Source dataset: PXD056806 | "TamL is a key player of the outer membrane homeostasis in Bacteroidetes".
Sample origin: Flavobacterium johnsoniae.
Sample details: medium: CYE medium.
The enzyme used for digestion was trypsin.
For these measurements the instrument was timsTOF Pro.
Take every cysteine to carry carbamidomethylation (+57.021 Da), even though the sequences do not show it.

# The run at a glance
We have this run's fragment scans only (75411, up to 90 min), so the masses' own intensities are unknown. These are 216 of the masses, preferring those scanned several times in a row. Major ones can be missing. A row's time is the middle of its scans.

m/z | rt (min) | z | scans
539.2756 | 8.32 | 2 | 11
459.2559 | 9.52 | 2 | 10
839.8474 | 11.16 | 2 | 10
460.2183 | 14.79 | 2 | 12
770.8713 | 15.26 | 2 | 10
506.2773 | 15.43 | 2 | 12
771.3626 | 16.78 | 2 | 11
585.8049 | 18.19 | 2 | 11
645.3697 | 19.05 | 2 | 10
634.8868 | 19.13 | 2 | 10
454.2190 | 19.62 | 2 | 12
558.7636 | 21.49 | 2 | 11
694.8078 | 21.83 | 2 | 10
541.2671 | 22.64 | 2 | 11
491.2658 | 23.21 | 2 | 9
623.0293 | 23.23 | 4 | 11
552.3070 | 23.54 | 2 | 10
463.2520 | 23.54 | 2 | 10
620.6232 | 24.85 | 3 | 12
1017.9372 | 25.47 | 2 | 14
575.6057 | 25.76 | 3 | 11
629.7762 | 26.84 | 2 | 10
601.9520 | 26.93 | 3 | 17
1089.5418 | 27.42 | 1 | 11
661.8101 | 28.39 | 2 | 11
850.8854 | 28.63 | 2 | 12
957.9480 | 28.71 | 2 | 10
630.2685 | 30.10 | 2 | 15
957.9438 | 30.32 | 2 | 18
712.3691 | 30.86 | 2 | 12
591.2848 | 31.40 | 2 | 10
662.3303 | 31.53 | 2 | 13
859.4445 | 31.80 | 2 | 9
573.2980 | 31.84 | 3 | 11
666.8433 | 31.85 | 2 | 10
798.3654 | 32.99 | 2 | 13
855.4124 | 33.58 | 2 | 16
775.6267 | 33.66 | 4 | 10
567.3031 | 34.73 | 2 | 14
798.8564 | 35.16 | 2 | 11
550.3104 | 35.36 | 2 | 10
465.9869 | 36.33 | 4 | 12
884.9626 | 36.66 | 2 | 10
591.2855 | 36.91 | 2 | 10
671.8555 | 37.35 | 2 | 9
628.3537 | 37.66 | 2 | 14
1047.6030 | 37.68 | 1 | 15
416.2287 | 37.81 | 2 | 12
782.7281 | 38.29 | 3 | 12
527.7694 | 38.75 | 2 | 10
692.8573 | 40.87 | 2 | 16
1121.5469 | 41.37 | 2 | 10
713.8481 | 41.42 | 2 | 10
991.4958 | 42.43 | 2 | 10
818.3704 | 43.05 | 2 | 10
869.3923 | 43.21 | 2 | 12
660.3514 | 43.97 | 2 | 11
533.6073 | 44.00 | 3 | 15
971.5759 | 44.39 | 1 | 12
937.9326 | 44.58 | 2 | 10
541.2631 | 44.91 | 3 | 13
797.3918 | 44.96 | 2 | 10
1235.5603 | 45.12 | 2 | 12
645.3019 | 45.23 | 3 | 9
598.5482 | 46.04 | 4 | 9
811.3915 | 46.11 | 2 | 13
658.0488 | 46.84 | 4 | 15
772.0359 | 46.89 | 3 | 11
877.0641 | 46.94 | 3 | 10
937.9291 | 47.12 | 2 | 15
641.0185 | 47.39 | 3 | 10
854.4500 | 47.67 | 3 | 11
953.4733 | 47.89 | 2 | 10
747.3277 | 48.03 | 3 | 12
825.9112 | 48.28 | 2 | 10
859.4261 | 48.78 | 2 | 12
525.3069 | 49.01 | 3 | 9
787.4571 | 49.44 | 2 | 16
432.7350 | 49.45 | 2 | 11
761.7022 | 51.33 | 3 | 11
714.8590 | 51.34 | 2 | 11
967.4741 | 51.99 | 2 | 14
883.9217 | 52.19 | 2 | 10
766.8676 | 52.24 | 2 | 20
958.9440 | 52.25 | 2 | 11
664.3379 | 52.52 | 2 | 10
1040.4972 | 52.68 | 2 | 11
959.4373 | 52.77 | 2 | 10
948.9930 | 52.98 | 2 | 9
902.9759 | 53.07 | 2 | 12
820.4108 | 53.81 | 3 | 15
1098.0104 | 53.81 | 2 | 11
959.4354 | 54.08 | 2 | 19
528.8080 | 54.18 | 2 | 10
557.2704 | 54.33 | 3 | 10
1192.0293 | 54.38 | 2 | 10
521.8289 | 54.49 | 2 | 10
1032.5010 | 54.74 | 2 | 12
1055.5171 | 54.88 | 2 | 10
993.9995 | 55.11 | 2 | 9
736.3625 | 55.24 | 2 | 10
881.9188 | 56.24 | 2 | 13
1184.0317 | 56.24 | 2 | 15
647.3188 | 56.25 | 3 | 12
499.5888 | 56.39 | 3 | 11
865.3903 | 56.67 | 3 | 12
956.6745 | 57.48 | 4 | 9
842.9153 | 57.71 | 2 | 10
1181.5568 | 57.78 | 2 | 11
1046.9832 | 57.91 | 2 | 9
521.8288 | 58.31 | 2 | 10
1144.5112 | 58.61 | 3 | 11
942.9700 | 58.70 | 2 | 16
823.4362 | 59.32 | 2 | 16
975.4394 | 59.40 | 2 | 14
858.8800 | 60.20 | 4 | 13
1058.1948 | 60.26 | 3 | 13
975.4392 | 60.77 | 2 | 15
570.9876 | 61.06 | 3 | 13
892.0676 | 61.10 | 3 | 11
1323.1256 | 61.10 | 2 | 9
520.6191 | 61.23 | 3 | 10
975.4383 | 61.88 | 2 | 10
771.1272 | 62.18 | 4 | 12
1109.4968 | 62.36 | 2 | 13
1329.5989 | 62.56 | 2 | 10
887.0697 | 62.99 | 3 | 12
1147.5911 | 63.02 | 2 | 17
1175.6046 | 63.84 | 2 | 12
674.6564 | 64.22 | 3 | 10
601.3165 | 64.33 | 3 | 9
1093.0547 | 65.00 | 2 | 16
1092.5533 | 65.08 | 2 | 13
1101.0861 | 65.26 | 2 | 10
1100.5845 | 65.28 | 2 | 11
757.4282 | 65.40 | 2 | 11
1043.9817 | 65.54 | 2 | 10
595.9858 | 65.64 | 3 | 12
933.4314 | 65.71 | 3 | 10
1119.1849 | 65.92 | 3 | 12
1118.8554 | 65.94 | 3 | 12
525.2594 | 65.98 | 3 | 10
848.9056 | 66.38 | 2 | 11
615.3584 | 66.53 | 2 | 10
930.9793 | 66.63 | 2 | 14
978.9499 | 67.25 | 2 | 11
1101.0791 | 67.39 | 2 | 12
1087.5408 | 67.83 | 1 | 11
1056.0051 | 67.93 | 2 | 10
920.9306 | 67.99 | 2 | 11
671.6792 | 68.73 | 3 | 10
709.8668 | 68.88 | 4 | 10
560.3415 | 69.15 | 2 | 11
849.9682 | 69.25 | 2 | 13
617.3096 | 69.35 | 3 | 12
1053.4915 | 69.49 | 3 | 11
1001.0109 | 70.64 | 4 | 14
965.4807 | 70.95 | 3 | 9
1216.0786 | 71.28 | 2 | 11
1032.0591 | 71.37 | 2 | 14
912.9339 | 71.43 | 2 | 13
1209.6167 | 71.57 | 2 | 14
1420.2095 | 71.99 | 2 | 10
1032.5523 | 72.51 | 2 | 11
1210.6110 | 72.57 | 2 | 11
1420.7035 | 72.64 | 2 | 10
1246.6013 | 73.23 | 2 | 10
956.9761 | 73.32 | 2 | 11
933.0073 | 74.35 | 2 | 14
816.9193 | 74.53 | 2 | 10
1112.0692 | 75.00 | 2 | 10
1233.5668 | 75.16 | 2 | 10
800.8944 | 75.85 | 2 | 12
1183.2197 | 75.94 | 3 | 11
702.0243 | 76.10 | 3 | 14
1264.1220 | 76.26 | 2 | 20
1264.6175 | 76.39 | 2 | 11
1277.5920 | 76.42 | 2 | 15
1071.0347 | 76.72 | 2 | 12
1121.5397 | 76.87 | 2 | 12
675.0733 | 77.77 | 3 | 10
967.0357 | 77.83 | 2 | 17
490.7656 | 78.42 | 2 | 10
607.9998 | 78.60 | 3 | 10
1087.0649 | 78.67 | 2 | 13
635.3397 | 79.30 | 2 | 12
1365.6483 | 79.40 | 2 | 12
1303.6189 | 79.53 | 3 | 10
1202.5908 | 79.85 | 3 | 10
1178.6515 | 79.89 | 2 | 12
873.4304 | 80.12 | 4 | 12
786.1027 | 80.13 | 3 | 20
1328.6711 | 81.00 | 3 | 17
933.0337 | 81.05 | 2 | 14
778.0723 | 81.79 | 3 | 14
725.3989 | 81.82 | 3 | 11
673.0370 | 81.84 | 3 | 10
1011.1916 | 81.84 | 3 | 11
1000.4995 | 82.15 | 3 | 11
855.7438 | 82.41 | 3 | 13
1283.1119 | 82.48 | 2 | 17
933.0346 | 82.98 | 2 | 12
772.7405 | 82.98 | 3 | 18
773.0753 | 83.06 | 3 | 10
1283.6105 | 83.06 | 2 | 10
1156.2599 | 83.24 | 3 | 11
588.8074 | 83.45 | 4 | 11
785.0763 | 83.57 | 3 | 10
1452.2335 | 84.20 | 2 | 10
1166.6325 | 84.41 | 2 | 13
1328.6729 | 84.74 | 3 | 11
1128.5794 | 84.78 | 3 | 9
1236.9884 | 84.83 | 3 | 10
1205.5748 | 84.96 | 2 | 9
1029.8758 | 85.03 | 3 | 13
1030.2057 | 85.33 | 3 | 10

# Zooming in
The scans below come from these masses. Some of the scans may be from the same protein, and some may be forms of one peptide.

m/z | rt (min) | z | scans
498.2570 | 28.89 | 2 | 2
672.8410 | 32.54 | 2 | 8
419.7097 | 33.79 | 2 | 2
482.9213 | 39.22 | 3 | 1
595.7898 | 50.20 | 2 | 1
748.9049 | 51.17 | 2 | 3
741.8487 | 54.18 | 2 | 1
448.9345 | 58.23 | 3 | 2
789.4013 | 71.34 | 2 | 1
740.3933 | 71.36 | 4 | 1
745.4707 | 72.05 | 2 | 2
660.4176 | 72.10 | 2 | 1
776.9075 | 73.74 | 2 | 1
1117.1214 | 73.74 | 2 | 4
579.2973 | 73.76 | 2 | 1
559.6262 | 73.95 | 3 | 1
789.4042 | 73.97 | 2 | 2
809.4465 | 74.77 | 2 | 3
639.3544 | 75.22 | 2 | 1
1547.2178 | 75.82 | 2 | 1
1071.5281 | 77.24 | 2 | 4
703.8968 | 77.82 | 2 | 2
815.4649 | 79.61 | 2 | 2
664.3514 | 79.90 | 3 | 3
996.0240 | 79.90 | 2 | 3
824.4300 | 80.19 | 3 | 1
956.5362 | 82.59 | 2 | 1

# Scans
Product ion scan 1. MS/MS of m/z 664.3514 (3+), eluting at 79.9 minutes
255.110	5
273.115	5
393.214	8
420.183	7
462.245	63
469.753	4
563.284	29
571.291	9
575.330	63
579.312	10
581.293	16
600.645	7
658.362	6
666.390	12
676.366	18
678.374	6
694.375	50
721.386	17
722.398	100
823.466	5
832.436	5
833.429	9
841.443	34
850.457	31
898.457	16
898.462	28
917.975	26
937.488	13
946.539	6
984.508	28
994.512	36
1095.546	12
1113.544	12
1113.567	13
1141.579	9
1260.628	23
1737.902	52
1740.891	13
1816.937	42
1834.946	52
Fragment ions: y3 +TWR 462.245, y4 +L 575.330, y5 +F 722.398, y7 +SQ 937.488, y8 +G 994.512, y9(2+) +F 571.291, y15 1737.902, y16 +P 1834.946, y16(2+) 917.975, b9 850.457, b12 +FGS 1141.579, b17 1816.937, y6-18 832.436, y6-17 833.429, int PPPT 393.214, int PPPTTS 581.293
Best match: GVPPPTTSLFGSQFLTWR (99%)
Protein: Type 2A encapsulin shell protein SrpI-like domain-containing protein (SAMN05444388_102184, A0A1M5IPY1)

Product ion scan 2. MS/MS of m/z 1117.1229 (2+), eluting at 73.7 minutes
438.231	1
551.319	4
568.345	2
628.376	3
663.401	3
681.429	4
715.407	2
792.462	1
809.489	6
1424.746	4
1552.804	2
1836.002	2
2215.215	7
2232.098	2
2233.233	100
Fragment ions: y6 628.376, y7 +S 715.407, y14 1424.746, y15 +Q 1552.804, y18 +GLI 1836.002, b6 568.345, b7 +I 681.429, b8 +Q 809.489, b5-17 438.231, b6-17 551.319, b8-17 792.462, parent 2233.233
Best match: QGVIGLIQPGLQGEQSPGLSVR (90%)
Protein: Type 2A encapsulin shell protein SrpI-like domain-containing protein (SAMN05444388_102184, A0A1M5IPY1)

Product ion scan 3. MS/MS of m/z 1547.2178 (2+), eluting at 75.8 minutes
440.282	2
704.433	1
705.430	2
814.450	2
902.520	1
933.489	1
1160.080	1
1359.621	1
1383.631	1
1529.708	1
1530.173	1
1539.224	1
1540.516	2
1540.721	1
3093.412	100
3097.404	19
Fragment ions: y6 704.433, b5 440.282, b8 +LTC 814.450, parent 3093.412
Best match: VLLGGLTCDSDDYYNSEQNMNAIYLPK (60%)
Protein: Arginine decarboxylase (SAMN05444388_11542, A0A1M6TK70), if the peptide is right

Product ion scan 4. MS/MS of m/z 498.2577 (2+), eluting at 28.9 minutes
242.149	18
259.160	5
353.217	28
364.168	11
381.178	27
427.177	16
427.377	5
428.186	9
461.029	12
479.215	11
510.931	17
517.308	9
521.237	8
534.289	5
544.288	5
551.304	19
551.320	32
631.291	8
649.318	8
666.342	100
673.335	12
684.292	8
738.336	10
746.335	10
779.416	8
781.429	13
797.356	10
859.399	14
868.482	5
Fragment ions: y4 551.320, y5 +D 666.342, y6 +L 779.416, y4-17 534.289, y5-17 649.318, b4-18 427.177, int SLDY 479.215
Best match: ESLDYIQK (90%)
Protein: Acetate--CoA ligase (Fjoh_2859, A5FFY2)

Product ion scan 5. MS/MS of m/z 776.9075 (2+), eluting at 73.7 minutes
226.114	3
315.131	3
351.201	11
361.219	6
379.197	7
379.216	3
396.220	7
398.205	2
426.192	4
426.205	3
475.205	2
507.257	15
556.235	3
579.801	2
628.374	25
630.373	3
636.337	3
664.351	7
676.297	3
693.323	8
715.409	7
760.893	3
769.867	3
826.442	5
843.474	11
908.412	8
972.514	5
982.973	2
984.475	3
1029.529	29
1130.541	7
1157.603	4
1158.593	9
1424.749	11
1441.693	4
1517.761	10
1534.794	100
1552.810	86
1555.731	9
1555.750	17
Compared with scan 2, this peptide measures about 680.43 Da lighter. The peaks in common include scan 2's y6, y7 and y14.
Fragment ions: y3 +SVR 361.219, y6 +PGL 628.374, y7 +S 715.409, y8 +Q 843.474, y9 +E 972.514, y10 +G 1029.529, y11 +Q 1157.603, y13(2+) +GL 664.351, y14 +P 1424.749, b2 +QP 226.114, b4 +GL 396.220, y8-17 826.442, b4-17 379.197, b5-17 507.257, b7-17 693.323, b9-17 908.412, parent 1552.810, int QGE 315.131
Best match: QPGLQGEQSPGLSVR (99%)
Protein: Type 2A encapsulin shell protein SrpI-like domain-containing protein (SAMN05444388_102184, A0A1M5IPY1)

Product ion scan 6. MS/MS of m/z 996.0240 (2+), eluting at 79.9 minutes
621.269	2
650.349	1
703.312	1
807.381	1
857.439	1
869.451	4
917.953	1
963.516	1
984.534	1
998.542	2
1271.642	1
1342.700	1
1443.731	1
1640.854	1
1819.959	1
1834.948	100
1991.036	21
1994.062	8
Fragment ions: y14 1640.854, y15(2+) +P 869.451, y16 +P 1834.948, b7 650.349, parent 1991.036
Best match: GVPPPTTSLFGSQFLTWR (60%)
Protein: Type 2A encapsulin shell protein SrpI-like domain-containing protein (SAMN05444388_102184, A0A1M5IPY1), if the peptide is right

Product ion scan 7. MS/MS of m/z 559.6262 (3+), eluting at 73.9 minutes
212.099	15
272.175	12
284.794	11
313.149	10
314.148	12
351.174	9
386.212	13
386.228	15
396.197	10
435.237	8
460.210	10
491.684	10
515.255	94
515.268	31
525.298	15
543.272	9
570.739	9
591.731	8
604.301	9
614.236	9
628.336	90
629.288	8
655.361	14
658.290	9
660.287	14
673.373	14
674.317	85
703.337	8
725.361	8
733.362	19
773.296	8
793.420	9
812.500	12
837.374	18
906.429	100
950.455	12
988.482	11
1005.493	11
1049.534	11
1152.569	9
Fragment ions: y2 +PR 272.175, y3 +N 386.212, y4 +E 515.255, y5 +I 628.336, y7 +DY 906.429, y8 +V 1005.493, y9 +F 1152.569, b5 525.298, b9 1049.534, y8-17 988.482, int PNT 313.149, int PNTFVD 674.317
Best match: VLPNTFVDYIENPR (99%)
Protein: Type 2A encapsulin shell protein SrpI-like domain-containing protein (SAMN05444388_102184, A0A1M5IPY1)

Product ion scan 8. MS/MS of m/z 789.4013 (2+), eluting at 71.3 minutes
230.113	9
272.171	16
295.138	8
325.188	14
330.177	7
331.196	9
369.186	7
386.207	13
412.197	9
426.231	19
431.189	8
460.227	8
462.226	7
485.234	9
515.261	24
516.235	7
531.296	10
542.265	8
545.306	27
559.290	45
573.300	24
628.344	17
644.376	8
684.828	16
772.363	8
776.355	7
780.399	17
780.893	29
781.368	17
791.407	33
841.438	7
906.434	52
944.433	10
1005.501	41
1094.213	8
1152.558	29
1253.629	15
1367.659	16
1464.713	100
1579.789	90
Relative to scan 7, the neutral mass is about 99.07 Da lighter. The peaks in common include scan 7's y2, y4, y5, y7, y8 and y9. Shifted by that mass: scan 7's b5 to 426.231 (b4 here).
Fragment ions: y2 +PR 272.171, y4 +EN 515.261, y5 +I 628.344, y6 +Y 791.407, y7 +D 906.434, y8 +V 1005.501, y9 +F 1152.558, y10 +T 1253.629, y11 +N 1367.659, y12 +P 1464.713, b3 +LPN 325.188, b4 +T 426.231, b5 +F 573.300, y3-17 369.186, a5 545.306, parent-18(2+) 780.399, parent-17(2+) 780.893, int PNTFV 559.290
Best match: LPNTFVDYIENPR (99%)
Protein: Type 2A encapsulin shell protein SrpI-like domain-containing protein (SAMN05444388_102184, A0A1M5IPY1)

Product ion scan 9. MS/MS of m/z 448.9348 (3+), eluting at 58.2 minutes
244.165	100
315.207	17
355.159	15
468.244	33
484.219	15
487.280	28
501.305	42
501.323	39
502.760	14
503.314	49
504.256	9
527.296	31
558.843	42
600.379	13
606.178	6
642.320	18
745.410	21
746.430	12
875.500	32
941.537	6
Fragment ions: y2 +PK 244.165, y5 +SGL 501.305, y6 +V 600.379, y8 +QF 875.500, y10(2+) +KI 558.843, b6 745.410
Best match: LDKIQFVSGLPK (90%)
Protein: Acetate--CoA ligase (Fjoh_2859, A5FFY2)

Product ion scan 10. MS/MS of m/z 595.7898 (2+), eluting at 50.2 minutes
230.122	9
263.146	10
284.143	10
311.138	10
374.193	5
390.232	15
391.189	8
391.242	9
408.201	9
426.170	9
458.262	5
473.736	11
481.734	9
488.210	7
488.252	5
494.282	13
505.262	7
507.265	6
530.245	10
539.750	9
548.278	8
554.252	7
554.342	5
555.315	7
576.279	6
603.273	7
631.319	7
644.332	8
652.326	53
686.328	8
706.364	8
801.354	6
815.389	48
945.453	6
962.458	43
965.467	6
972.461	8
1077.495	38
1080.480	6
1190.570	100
Fragment ions: y3 +KDK 390.232, y4 +D 505.262, y5 +F 652.326, y6 +Y 815.389, y6(2+) 408.201, y7 +F 962.458, y7(2+) 481.734, y8 +D 1077.495, b5 686.328, b6 +D 801.354, y7-17 945.453, y8-18(2+) 530.245, parent 1190.570, int FY 311.138
Best match: IDFYFDKDK (99%)
Protein: 5'-nucleotidase (SAMN05444388_104103, A0A1M6V6T4)

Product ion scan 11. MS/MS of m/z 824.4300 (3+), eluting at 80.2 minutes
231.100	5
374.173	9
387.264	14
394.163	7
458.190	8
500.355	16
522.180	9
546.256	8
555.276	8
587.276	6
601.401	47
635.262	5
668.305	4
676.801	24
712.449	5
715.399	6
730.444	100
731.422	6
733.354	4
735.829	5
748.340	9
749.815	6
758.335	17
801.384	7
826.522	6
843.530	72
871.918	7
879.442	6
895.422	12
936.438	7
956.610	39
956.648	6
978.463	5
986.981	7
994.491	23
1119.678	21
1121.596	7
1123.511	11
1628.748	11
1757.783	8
Fragment ions: y4 500.355, y5 +T 601.401, y6 +E 730.444, y7 +I 843.530, y8 +L 956.610, y9 +Y 1119.678, b2 +TE 231.100, b3 +Y 394.163, b7 895.422, b8 +V 994.491, b11(2+) +NED 676.801, b12(2+) +Y 758.335, b13 +L 1628.748, y6-18 712.449, b9-17(2+) 546.256, b12-17(2+) 749.815, int PFE 374.173, int VNED 458.190, int NEDY 522.180
Best match: TEYKPFEVNEDYLIETILVR (99%)
Protein: DUF4294 domain-containing protein (Fjoh_2737, A5FGB5)

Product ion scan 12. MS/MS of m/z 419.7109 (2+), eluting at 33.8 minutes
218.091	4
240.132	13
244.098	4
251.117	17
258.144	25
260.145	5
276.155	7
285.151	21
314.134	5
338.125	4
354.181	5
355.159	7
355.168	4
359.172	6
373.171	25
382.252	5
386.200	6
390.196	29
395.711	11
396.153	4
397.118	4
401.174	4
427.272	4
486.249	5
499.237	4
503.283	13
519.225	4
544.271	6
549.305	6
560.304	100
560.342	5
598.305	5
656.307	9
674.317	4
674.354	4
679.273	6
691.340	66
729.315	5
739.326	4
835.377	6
Fragment ions: y2 +EK 276.155, y3 +N 390.196, y4 +I 503.283, y5 +G 560.304, y6 +M 691.340, y2-18 258.144, y3-17 373.171, y4-17 486.249, y6-17 674.317, a2 251.117
Best match: FMGINEK (99%)
Protein: Type 2A encapsulin shell protein SrpI-like domain-containing protein (SAMN05444388_102184, A0A1M5IPY1)

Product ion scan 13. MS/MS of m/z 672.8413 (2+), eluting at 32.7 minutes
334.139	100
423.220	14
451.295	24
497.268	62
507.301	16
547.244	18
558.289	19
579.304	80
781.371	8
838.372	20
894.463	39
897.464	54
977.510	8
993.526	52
Fragment ions: y4 507.301, y6 +CN 781.371, y7 +I 894.463, y8 +V 993.526, y8(2+) 497.268, b7 838.372, b3-18 334.139
Best match: STYVICNGFKR (90%)
Protein: Arginine decarboxylase (SAMN05444388_11542, A0A1M6TK70)

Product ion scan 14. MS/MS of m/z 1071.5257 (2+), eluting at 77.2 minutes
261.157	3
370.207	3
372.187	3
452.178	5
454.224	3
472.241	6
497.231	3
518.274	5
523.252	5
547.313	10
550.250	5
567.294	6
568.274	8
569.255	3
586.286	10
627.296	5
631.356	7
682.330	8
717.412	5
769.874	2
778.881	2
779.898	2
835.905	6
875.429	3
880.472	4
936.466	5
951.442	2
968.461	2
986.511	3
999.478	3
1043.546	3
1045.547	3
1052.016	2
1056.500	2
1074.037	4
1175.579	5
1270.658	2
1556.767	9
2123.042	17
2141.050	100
Fragment ions: -
Best match: no confident match
Some peaks fit a peptide that may have been co-isolated: GNVVTNPGDLMYYGIDATIK, charge 2, m/z 1071.03; its peaks: b4 370.207, y7 717.412, y8 880.472, y9 1043.546, y14 1556.767

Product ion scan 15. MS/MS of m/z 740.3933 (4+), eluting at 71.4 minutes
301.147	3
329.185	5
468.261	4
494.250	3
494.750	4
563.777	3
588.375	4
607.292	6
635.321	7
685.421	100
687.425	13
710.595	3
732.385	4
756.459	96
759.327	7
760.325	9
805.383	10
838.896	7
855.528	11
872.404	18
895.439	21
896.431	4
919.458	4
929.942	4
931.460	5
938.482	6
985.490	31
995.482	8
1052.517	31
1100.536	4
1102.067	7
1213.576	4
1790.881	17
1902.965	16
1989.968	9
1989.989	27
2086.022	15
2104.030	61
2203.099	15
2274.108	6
Fragment ions: y5 588.375, y6 +P 685.421, y7 +A 756.459, y8 +V 855.528, b6 759.327, b7 +L 872.404, b8 +I 985.490, b10 +NN 1213.576, b10(2+) 607.292, b14(2+) 838.896, b15(2+) +L 895.439, b16 +L 1902.965, b17 +S 1989.989, b17(2+) 995.482, b18 +N 2104.030, b18(2+) 1052.517, b19 +V 2203.099, b19(2+) 1102.067, b20 +A 2274.108, b18-18 2086.022
Best match: ERQESELINNKDYGLLSNVAPSQIIK (90%)
Protein: Type 2A encapsulin shell protein SrpI-like domain-containing protein (SAMN05444388_102184, A0A1M5IPY1)

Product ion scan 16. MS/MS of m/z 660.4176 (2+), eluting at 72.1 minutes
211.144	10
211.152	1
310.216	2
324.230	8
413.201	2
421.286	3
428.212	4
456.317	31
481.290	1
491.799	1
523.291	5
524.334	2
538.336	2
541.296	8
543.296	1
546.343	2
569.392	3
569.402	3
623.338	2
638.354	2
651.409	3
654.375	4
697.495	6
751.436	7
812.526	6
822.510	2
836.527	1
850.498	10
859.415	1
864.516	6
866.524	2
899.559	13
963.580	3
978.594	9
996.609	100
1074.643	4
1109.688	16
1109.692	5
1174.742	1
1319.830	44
Fragment ions: y4 456.317, y5 +L 569.402, y6 +K 697.495, y7 +D 812.526, y8 +S 899.559, y9 +P 996.609, y10 +I 1109.692, b2 +PL 211.144, b3 +I 324.230, b4 +P 421.286, b6 +SD 623.338, b7 +K 751.436, b8 +L 864.516, b9(2+) +P 481.290, b10 +I 1074.643, y9-18 978.594, y10-18(2+) 546.343, a8 836.527, parent-18(2+) 651.409, parent 1319.830, int IPSD 413.201, int PSDK 428.212, int PSDKL 541.296, int PSDKLP 638.354
Best match: PLIPSDKLPIVK (99%)
Protein: Type 2A encapsulin shell protein SrpI-like domain-containing protein (SAMN05444388_102184, A0A1M5IPY1)

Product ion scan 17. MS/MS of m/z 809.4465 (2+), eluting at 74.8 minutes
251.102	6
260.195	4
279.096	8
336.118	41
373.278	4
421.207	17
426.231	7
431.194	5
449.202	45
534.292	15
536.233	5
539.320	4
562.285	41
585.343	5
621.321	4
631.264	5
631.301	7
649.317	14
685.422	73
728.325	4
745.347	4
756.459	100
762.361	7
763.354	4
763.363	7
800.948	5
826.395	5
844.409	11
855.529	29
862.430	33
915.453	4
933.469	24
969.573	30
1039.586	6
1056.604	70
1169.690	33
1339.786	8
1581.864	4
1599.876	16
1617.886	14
Compared with scan 15, the neutral mass is about 1340.67 Da lighter. The peaks in common include scan 15's y6, y7 and y8. Moved by the same mass: that scan's b16 to 562.285 (b5 here), b17 to 649.317 (b6 here), b18 to 763.363 (b7 here), b19 to 862.430 (b8 here).
Fragment ions: y2 +IK 260.195, y3 +I 373.278, y6 +PSQ 685.422, y7 +A 756.459, y8 +V 855.529, y9 +N 969.573, y10 +S 1056.604, y11 +L 1169.690, y11(2+) 585.343, y13 +GL 1339.786, b2 +DY 279.096, b3 +G 336.118, b4 +L 449.202, b5 +L 562.285, b6 +S 649.317, b7 +N 763.363, b8 +V 862.430, b9 +A 933.469, y10-17 1039.586, b4-18 431.194, b6-18 631.301, b7-18 745.347, b8-18 844.409, b9-18 915.453, a2 251.102, a4 421.207, a5 534.292, a6 621.321, parent 1617.886, int PSQI 426.231, int PSQII 539.320
Best match: DYGLLSNVAPSQIIK (99%)
Protein: Type 2A encapsulin shell protein SrpI-like domain-containing protein (SAMN05444388_102184, A0A1M5IPY1)

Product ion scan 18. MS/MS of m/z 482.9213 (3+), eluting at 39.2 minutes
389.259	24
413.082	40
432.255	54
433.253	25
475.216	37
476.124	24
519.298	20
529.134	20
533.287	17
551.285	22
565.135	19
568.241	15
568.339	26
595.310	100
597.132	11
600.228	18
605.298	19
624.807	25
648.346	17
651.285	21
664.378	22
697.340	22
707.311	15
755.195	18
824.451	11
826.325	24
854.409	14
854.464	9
Fragment ions: y4 432.255, y5 +Y 595.310, y11(2+) 624.807, b5 551.285, b6 +L 664.378, b5-18 533.287
Best match: VVHNTLGMYGSIR (90%)
Protein: Caldesmon (Fjoh_4622, A5FB05)

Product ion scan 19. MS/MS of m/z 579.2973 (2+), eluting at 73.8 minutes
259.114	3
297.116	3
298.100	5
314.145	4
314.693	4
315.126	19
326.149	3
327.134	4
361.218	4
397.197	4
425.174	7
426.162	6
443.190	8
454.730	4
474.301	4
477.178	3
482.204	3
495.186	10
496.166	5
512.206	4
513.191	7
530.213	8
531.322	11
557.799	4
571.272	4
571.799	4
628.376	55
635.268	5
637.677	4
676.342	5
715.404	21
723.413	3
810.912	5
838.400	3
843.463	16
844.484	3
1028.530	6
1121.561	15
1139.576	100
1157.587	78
Against scan 5, this peptide measures about 395.22 Da lighter. Shared peaks include that scan's y3, y6, y7 and y8.
Fragment ions: y3 +SVR 361.218, y4 +L 474.301, y5 +G 531.322, y6 +P 628.376, y6(2+) 314.693, y7 +S 715.404, y8 +Q 843.463, b3 +QGE 315.126, b4 +Q 443.190, b5 +S 530.213, b3-18 297.116, b3-17 298.100, b4-18 425.174, b4-17 426.162, b5-18 512.206, b5-17 513.191, parent 1157.587
Best match: QGEQSPGLSVR (99%)
Protein: Type 2A encapsulin shell protein SrpI-like domain-containing protein (SAMN05444388_102184, A0A1M5IPY1)

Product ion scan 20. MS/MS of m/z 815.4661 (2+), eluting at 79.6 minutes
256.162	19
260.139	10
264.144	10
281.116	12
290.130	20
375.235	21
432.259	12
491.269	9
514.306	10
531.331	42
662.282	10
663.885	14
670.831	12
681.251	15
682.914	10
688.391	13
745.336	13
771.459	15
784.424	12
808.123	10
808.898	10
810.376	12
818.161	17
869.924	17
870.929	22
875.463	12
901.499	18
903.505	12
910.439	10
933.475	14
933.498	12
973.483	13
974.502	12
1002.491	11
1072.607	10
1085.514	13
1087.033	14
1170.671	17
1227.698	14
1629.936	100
Fragment ions: y8 901.499, y11 +VGI 1170.671, y12 +G 1227.698, b3 +VGV 256.162
Best match: VGVFGVGIELQGLVDK (90%)
Protein: 5'-nucleotidase (SAMN05444388_104103, A0A1M6V6T4)

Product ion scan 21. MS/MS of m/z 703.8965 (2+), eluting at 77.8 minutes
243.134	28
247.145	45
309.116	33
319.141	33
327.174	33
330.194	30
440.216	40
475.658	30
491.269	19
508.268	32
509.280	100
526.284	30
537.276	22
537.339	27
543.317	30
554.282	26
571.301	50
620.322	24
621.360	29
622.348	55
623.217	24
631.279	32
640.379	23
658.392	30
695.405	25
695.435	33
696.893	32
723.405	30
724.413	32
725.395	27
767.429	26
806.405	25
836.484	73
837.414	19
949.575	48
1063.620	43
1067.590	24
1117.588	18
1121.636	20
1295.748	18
Fragment ions: y5 509.280, y6 +L 622.348, y7 +T 723.405, y8 +I 836.484, y9 +L 949.575, y10 +N 1063.620, b2 +LE 243.134, b5 +TNL 571.301, y5-18 491.269, b4-18 440.216, b5-17 554.282, b7-18 767.429, a5 543.317
Best match: LETNLITLFSGAK (99%)
Protein: Heptosyltransferase-2 (SAMN05444388_105265, A0A1M5P7M6)

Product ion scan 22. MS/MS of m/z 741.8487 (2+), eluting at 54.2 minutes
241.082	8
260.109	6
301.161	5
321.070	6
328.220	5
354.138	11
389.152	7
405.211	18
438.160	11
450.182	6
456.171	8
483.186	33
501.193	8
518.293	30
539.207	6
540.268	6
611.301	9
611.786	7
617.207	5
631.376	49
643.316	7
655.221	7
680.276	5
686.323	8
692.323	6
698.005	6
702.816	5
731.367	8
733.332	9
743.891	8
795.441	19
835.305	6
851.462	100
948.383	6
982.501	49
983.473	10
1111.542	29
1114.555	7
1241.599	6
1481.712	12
Fragment ions: y3 +TER 405.211, y4 +L 518.293, y5 +I 631.376, y7 +GY 851.462, y8 +M 982.501, y9 +E 1111.542, b4 501.193, y10-18(2+) 611.301, y10-17(2+) 611.786, b3-18 354.138, b4-18 483.186, b8-17 948.383, parent-17(2+) 733.332, int ILT 328.220
Best match: ENQEMGYILTER (99%)
Protein: DUF4294 domain-containing protein (Fjoh_2737, A5FGB5)

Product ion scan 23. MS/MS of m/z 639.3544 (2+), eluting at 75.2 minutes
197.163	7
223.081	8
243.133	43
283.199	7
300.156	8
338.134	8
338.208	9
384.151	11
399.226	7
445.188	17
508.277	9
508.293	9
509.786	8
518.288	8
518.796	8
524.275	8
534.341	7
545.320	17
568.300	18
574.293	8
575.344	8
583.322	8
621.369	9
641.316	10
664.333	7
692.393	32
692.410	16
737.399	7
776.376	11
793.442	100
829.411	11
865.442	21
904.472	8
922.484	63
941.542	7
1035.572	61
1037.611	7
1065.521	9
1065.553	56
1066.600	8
Fragment ions: y6 692.393, y7 +T 793.442, y8 +E 922.484, y9 +L 1035.572, y9(2+) 518.288, b2 +EI 243.133, y8-18 904.472, b3-18 338.208, b5-18 568.300
Best match: EILETFDGLIK (99%)
Protein: Protein tas (Fjoh_0830, A5FLP8)

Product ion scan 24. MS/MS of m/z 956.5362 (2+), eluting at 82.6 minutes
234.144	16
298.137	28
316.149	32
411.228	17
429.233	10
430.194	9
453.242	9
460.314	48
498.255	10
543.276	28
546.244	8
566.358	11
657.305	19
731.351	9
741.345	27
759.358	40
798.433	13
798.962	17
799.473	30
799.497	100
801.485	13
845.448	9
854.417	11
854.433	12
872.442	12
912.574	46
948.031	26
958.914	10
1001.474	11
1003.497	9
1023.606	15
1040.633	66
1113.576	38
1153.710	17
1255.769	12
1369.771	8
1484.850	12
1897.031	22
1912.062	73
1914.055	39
Fragment ions: y2 +SK 234.144, y4 +II 460.314, y7 +PEI 799.497, y8 +L 912.574, y9 +Q 1040.633, y10 +I 1153.710, y14(2+) 798.962, b3 +DSI 316.149, b4 +L 429.233, b5 +N 543.276, b7 +DT 759.358, b8 +I 872.442, b10 +QL 1113.576, y9-17 1023.606, b3-18 298.137, b7-18 741.345, a7 731.351, parent 1912.062, int PEIII 566.358
Best match: DSILNDTIQLPEIIISK (99%)
Protein: DUF4294 domain-containing protein (Fjoh_2737, A5FGB5)

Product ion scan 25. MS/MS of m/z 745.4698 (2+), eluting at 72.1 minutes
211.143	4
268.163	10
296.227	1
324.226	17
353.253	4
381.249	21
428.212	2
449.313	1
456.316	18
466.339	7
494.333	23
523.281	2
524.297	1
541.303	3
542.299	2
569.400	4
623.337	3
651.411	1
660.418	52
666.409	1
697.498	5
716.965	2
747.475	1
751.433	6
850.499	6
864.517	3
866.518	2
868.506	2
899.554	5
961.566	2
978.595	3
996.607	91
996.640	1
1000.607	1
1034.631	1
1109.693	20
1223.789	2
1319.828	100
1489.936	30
Compared with scan 16, this peptide measures about 170.10 Da heavier. The peaks in common include scan 16's y4, y5, y6, y8, y9 and y10. Moved by the same mass: that scan's b2 to 381.249 (b4 here), b3 to 494.333 (b5 here), b8 to 1034.631 (b10 here).
Fragment ions: y4 456.316, y5 +L 569.400, y6 +K 697.498, y8 +SD 899.554, y9 +P 996.607, y10 +I 1109.693, y12 +PL 1319.828, y12(2+) 660.418, y13(2+) +I 716.965, b3 +GIP 268.163, b4 +L 381.249, b5 +I 494.333, b10 1034.631, y9-18 978.595, y12-18(2+) 651.411, a4 353.253, a5 466.339, parent 1489.936, int IP 211.143, int IPL 324.226, int PSDK 428.212, int PLIPSD 623.337
Best match: GIPLIPSDKLPIVK (99%)
Protein: Type 2A encapsulin shell protein SrpI-like domain-containing protein (SAMN05444388_102184, A0A1M5IPY1)

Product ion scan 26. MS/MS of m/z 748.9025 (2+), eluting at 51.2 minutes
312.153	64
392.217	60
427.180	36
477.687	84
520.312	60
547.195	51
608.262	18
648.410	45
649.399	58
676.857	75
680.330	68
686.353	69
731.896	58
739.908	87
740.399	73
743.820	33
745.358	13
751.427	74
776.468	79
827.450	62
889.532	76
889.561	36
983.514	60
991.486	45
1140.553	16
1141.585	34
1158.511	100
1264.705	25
Fragment ions: y4 520.312, y5 +K 648.410, y6 +Q 776.468, y7 +I 889.561, b5 608.262, b9 1140.553, b3-18 312.153, b4-18 427.180, parent-18(2+) 739.908, parent-17(2+) 740.399
Best match: ESLDYIQKYPLK (90%)
Protein: Acetate--CoA ligase (Fjoh_2859, A5FFY2)

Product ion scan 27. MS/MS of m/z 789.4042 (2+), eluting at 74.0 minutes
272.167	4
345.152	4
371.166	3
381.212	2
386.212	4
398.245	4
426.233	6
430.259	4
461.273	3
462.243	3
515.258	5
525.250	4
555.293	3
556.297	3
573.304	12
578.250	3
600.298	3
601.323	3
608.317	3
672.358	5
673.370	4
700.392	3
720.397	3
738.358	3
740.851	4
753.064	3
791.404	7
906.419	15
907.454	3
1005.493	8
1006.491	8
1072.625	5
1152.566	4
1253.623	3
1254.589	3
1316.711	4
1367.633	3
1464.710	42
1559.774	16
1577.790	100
Same precursor as scan 8, but 3 min later. The peaks in common include that scan's y4, y6, y7, y8, y9, y10, y11 and y12.
Fragment ions: y2 +PR 272.167, y3 +N 386.212, y4 +E 515.258, y6 +YI 791.404, y7 +D 906.419, y8 +V 1005.493, y9 +F 1152.566, y10 +T 1253.623, y11 +N 1367.633, y12 +P 1464.710, b4 426.233, b5 +F 573.304, b6 +V 672.358, b5-18 555.293, parent 1577.790, y8 M+1 1006.491
Best match: LPNTFVDYIENPR (99%)
Protein: Type 2A encapsulin shell protein SrpI-like domain-containing protein (SAMN05444388_102184, A0A1M5IPY1)

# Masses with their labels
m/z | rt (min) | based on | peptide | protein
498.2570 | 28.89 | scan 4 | ESLDYIQK | Acetate--CoA ligase (A5FFY2)
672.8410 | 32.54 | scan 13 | STYVICNGFKR | Arginine decarboxylase (A0A1M6TK70)
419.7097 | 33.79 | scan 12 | FMGINEK | Type 2A encapsulin shell protein SrpI-like domain-containing protein (A0A1M5IPY1)
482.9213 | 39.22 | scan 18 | VVHNTLGMYGSIR | Caldesmon (A5FB05)
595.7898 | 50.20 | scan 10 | IDFYFDKDK | 5'-nucleotidase (A0A1M6V6T4)
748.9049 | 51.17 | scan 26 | ESLDYIQKYPLK | Acetate--CoA ligase (A5FFY2)
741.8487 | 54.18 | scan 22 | ENQEMGYILTER | DUF4294 domain-containing protein (A5FGB5)
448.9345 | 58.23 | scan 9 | LDKIQFVSGLPK | Acetate--CoA ligase (A5FFY2)
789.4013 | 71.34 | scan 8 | LPNTFVDYIENPR | Type 2A encapsulin shell protein SrpI-like domain-containing protein (A0A1M5IPY1)
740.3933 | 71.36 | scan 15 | ERQESELINNKDYGLLSNVAPSQIIK | Type 2A encapsulin shell protein SrpI-like domain-containing protein (A0A1M5IPY1)
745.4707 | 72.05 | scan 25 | GIPLIPSDKLPIVK | Type 2A encapsulin shell protein SrpI-like domain-containing protein (A0A1M5IPY1)
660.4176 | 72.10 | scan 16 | PLIPSDKLPIVK | Type 2A encapsulin shell protein SrpI-like domain-containing protein (A0A1M5IPY1)
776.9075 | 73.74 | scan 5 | QPGLQGEQSPGLSVR | Type 2A encapsulin shell protein SrpI-like domain-containing protein (A0A1M5IPY1)
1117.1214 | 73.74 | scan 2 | QGVIGLIQPGLQGEQSPGLSVR | Type 2A encapsulin shell protein SrpI-like domain-containing protein (A0A1M5IPY1)
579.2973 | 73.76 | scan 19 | QGEQSPGLSVR | Type 2A encapsulin shell protein SrpI-like domain-containing protein (A0A1M5IPY1)
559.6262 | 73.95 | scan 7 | VLPNTFVDYIENPR | Type 2A encapsulin shell protein SrpI-like domain-containing protein (A0A1M5IPY1)
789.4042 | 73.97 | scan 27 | LPNTFVDYIENPR | Type 2A encapsulin shell protein SrpI-like domain-containing protein (A0A1M5IPY1)
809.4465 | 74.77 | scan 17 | DYGLLSNVAPSQIIK | Type 2A encapsulin shell protein SrpI-like domain-containing protein (A0A1M5IPY1)
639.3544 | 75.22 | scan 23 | EILETFDGLIK | Protein tas (A5FLP8)
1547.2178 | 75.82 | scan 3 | VLLGGLTCDSDDYYNSEQNMNAIYLPK (uncertain) | Arginine decarboxylase (A0A1M6TK70), if the peptide is right
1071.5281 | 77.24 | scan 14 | not assigned | -
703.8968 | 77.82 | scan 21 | LETNLITLFSGAK | Heptosyltransferase-2 (A0A1M5P7M6)
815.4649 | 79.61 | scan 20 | VGVFGVGIELQGLVDK | 5'-nucleotidase (A0A1M6V6T4)
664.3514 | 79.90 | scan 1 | GVPPPTTSLFGSQFLTWR | Type 2A encapsulin shell protein SrpI-like domain-containing protein (A0A1M5IPY1)
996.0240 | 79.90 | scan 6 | GVPPPTTSLFGSQFLTWR (uncertain) | Type 2A encapsulin shell protein SrpI-like domain-containing protein (A0A1M5IPY1), if the peptide is right
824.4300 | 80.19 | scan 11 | TEYKPFEVNEDYLIETILVR | DUF4294 domain-containing protein (A5FGB5)
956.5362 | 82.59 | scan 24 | DSILNDTIQLPEIIISK | DUF4294 domain-containing protein (A5FGB5)

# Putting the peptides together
- Scans 1, 2, 5, 7, 8, 12, 15, 16, 17, 19, 25 and 27: 11 peptides of Type 2A encapsulin shell protein SrpI-like domain-containing protein (SAMN05444388_102184, A0A1M5IPY1). These scans cover residues 73-86, 127-152, 195-226 and 241-269 of its 306 residues. Scan 6 may belong here too.
- Scans 4, 9 and 26: 3 peptides of Acetate--CoA ligase (Fjoh_2859, A5FFY2). These scans cover residues 353-364 and 582-593 of its 636 residues.
- Scans 10 and 20: 2 peptides of 5'-nucleotidase (SAMN05444388_104103, A0A1M6V6T4). These scans cover residues 168-183 and 284-292 of its 303 residues.
- Scans 11, 22 and 24: 3 peptides of DUF4294 domain-containing protein (Fjoh_2737, A5FGB5). These scans cover residues 25-53 and 173-192 of its 227 residues.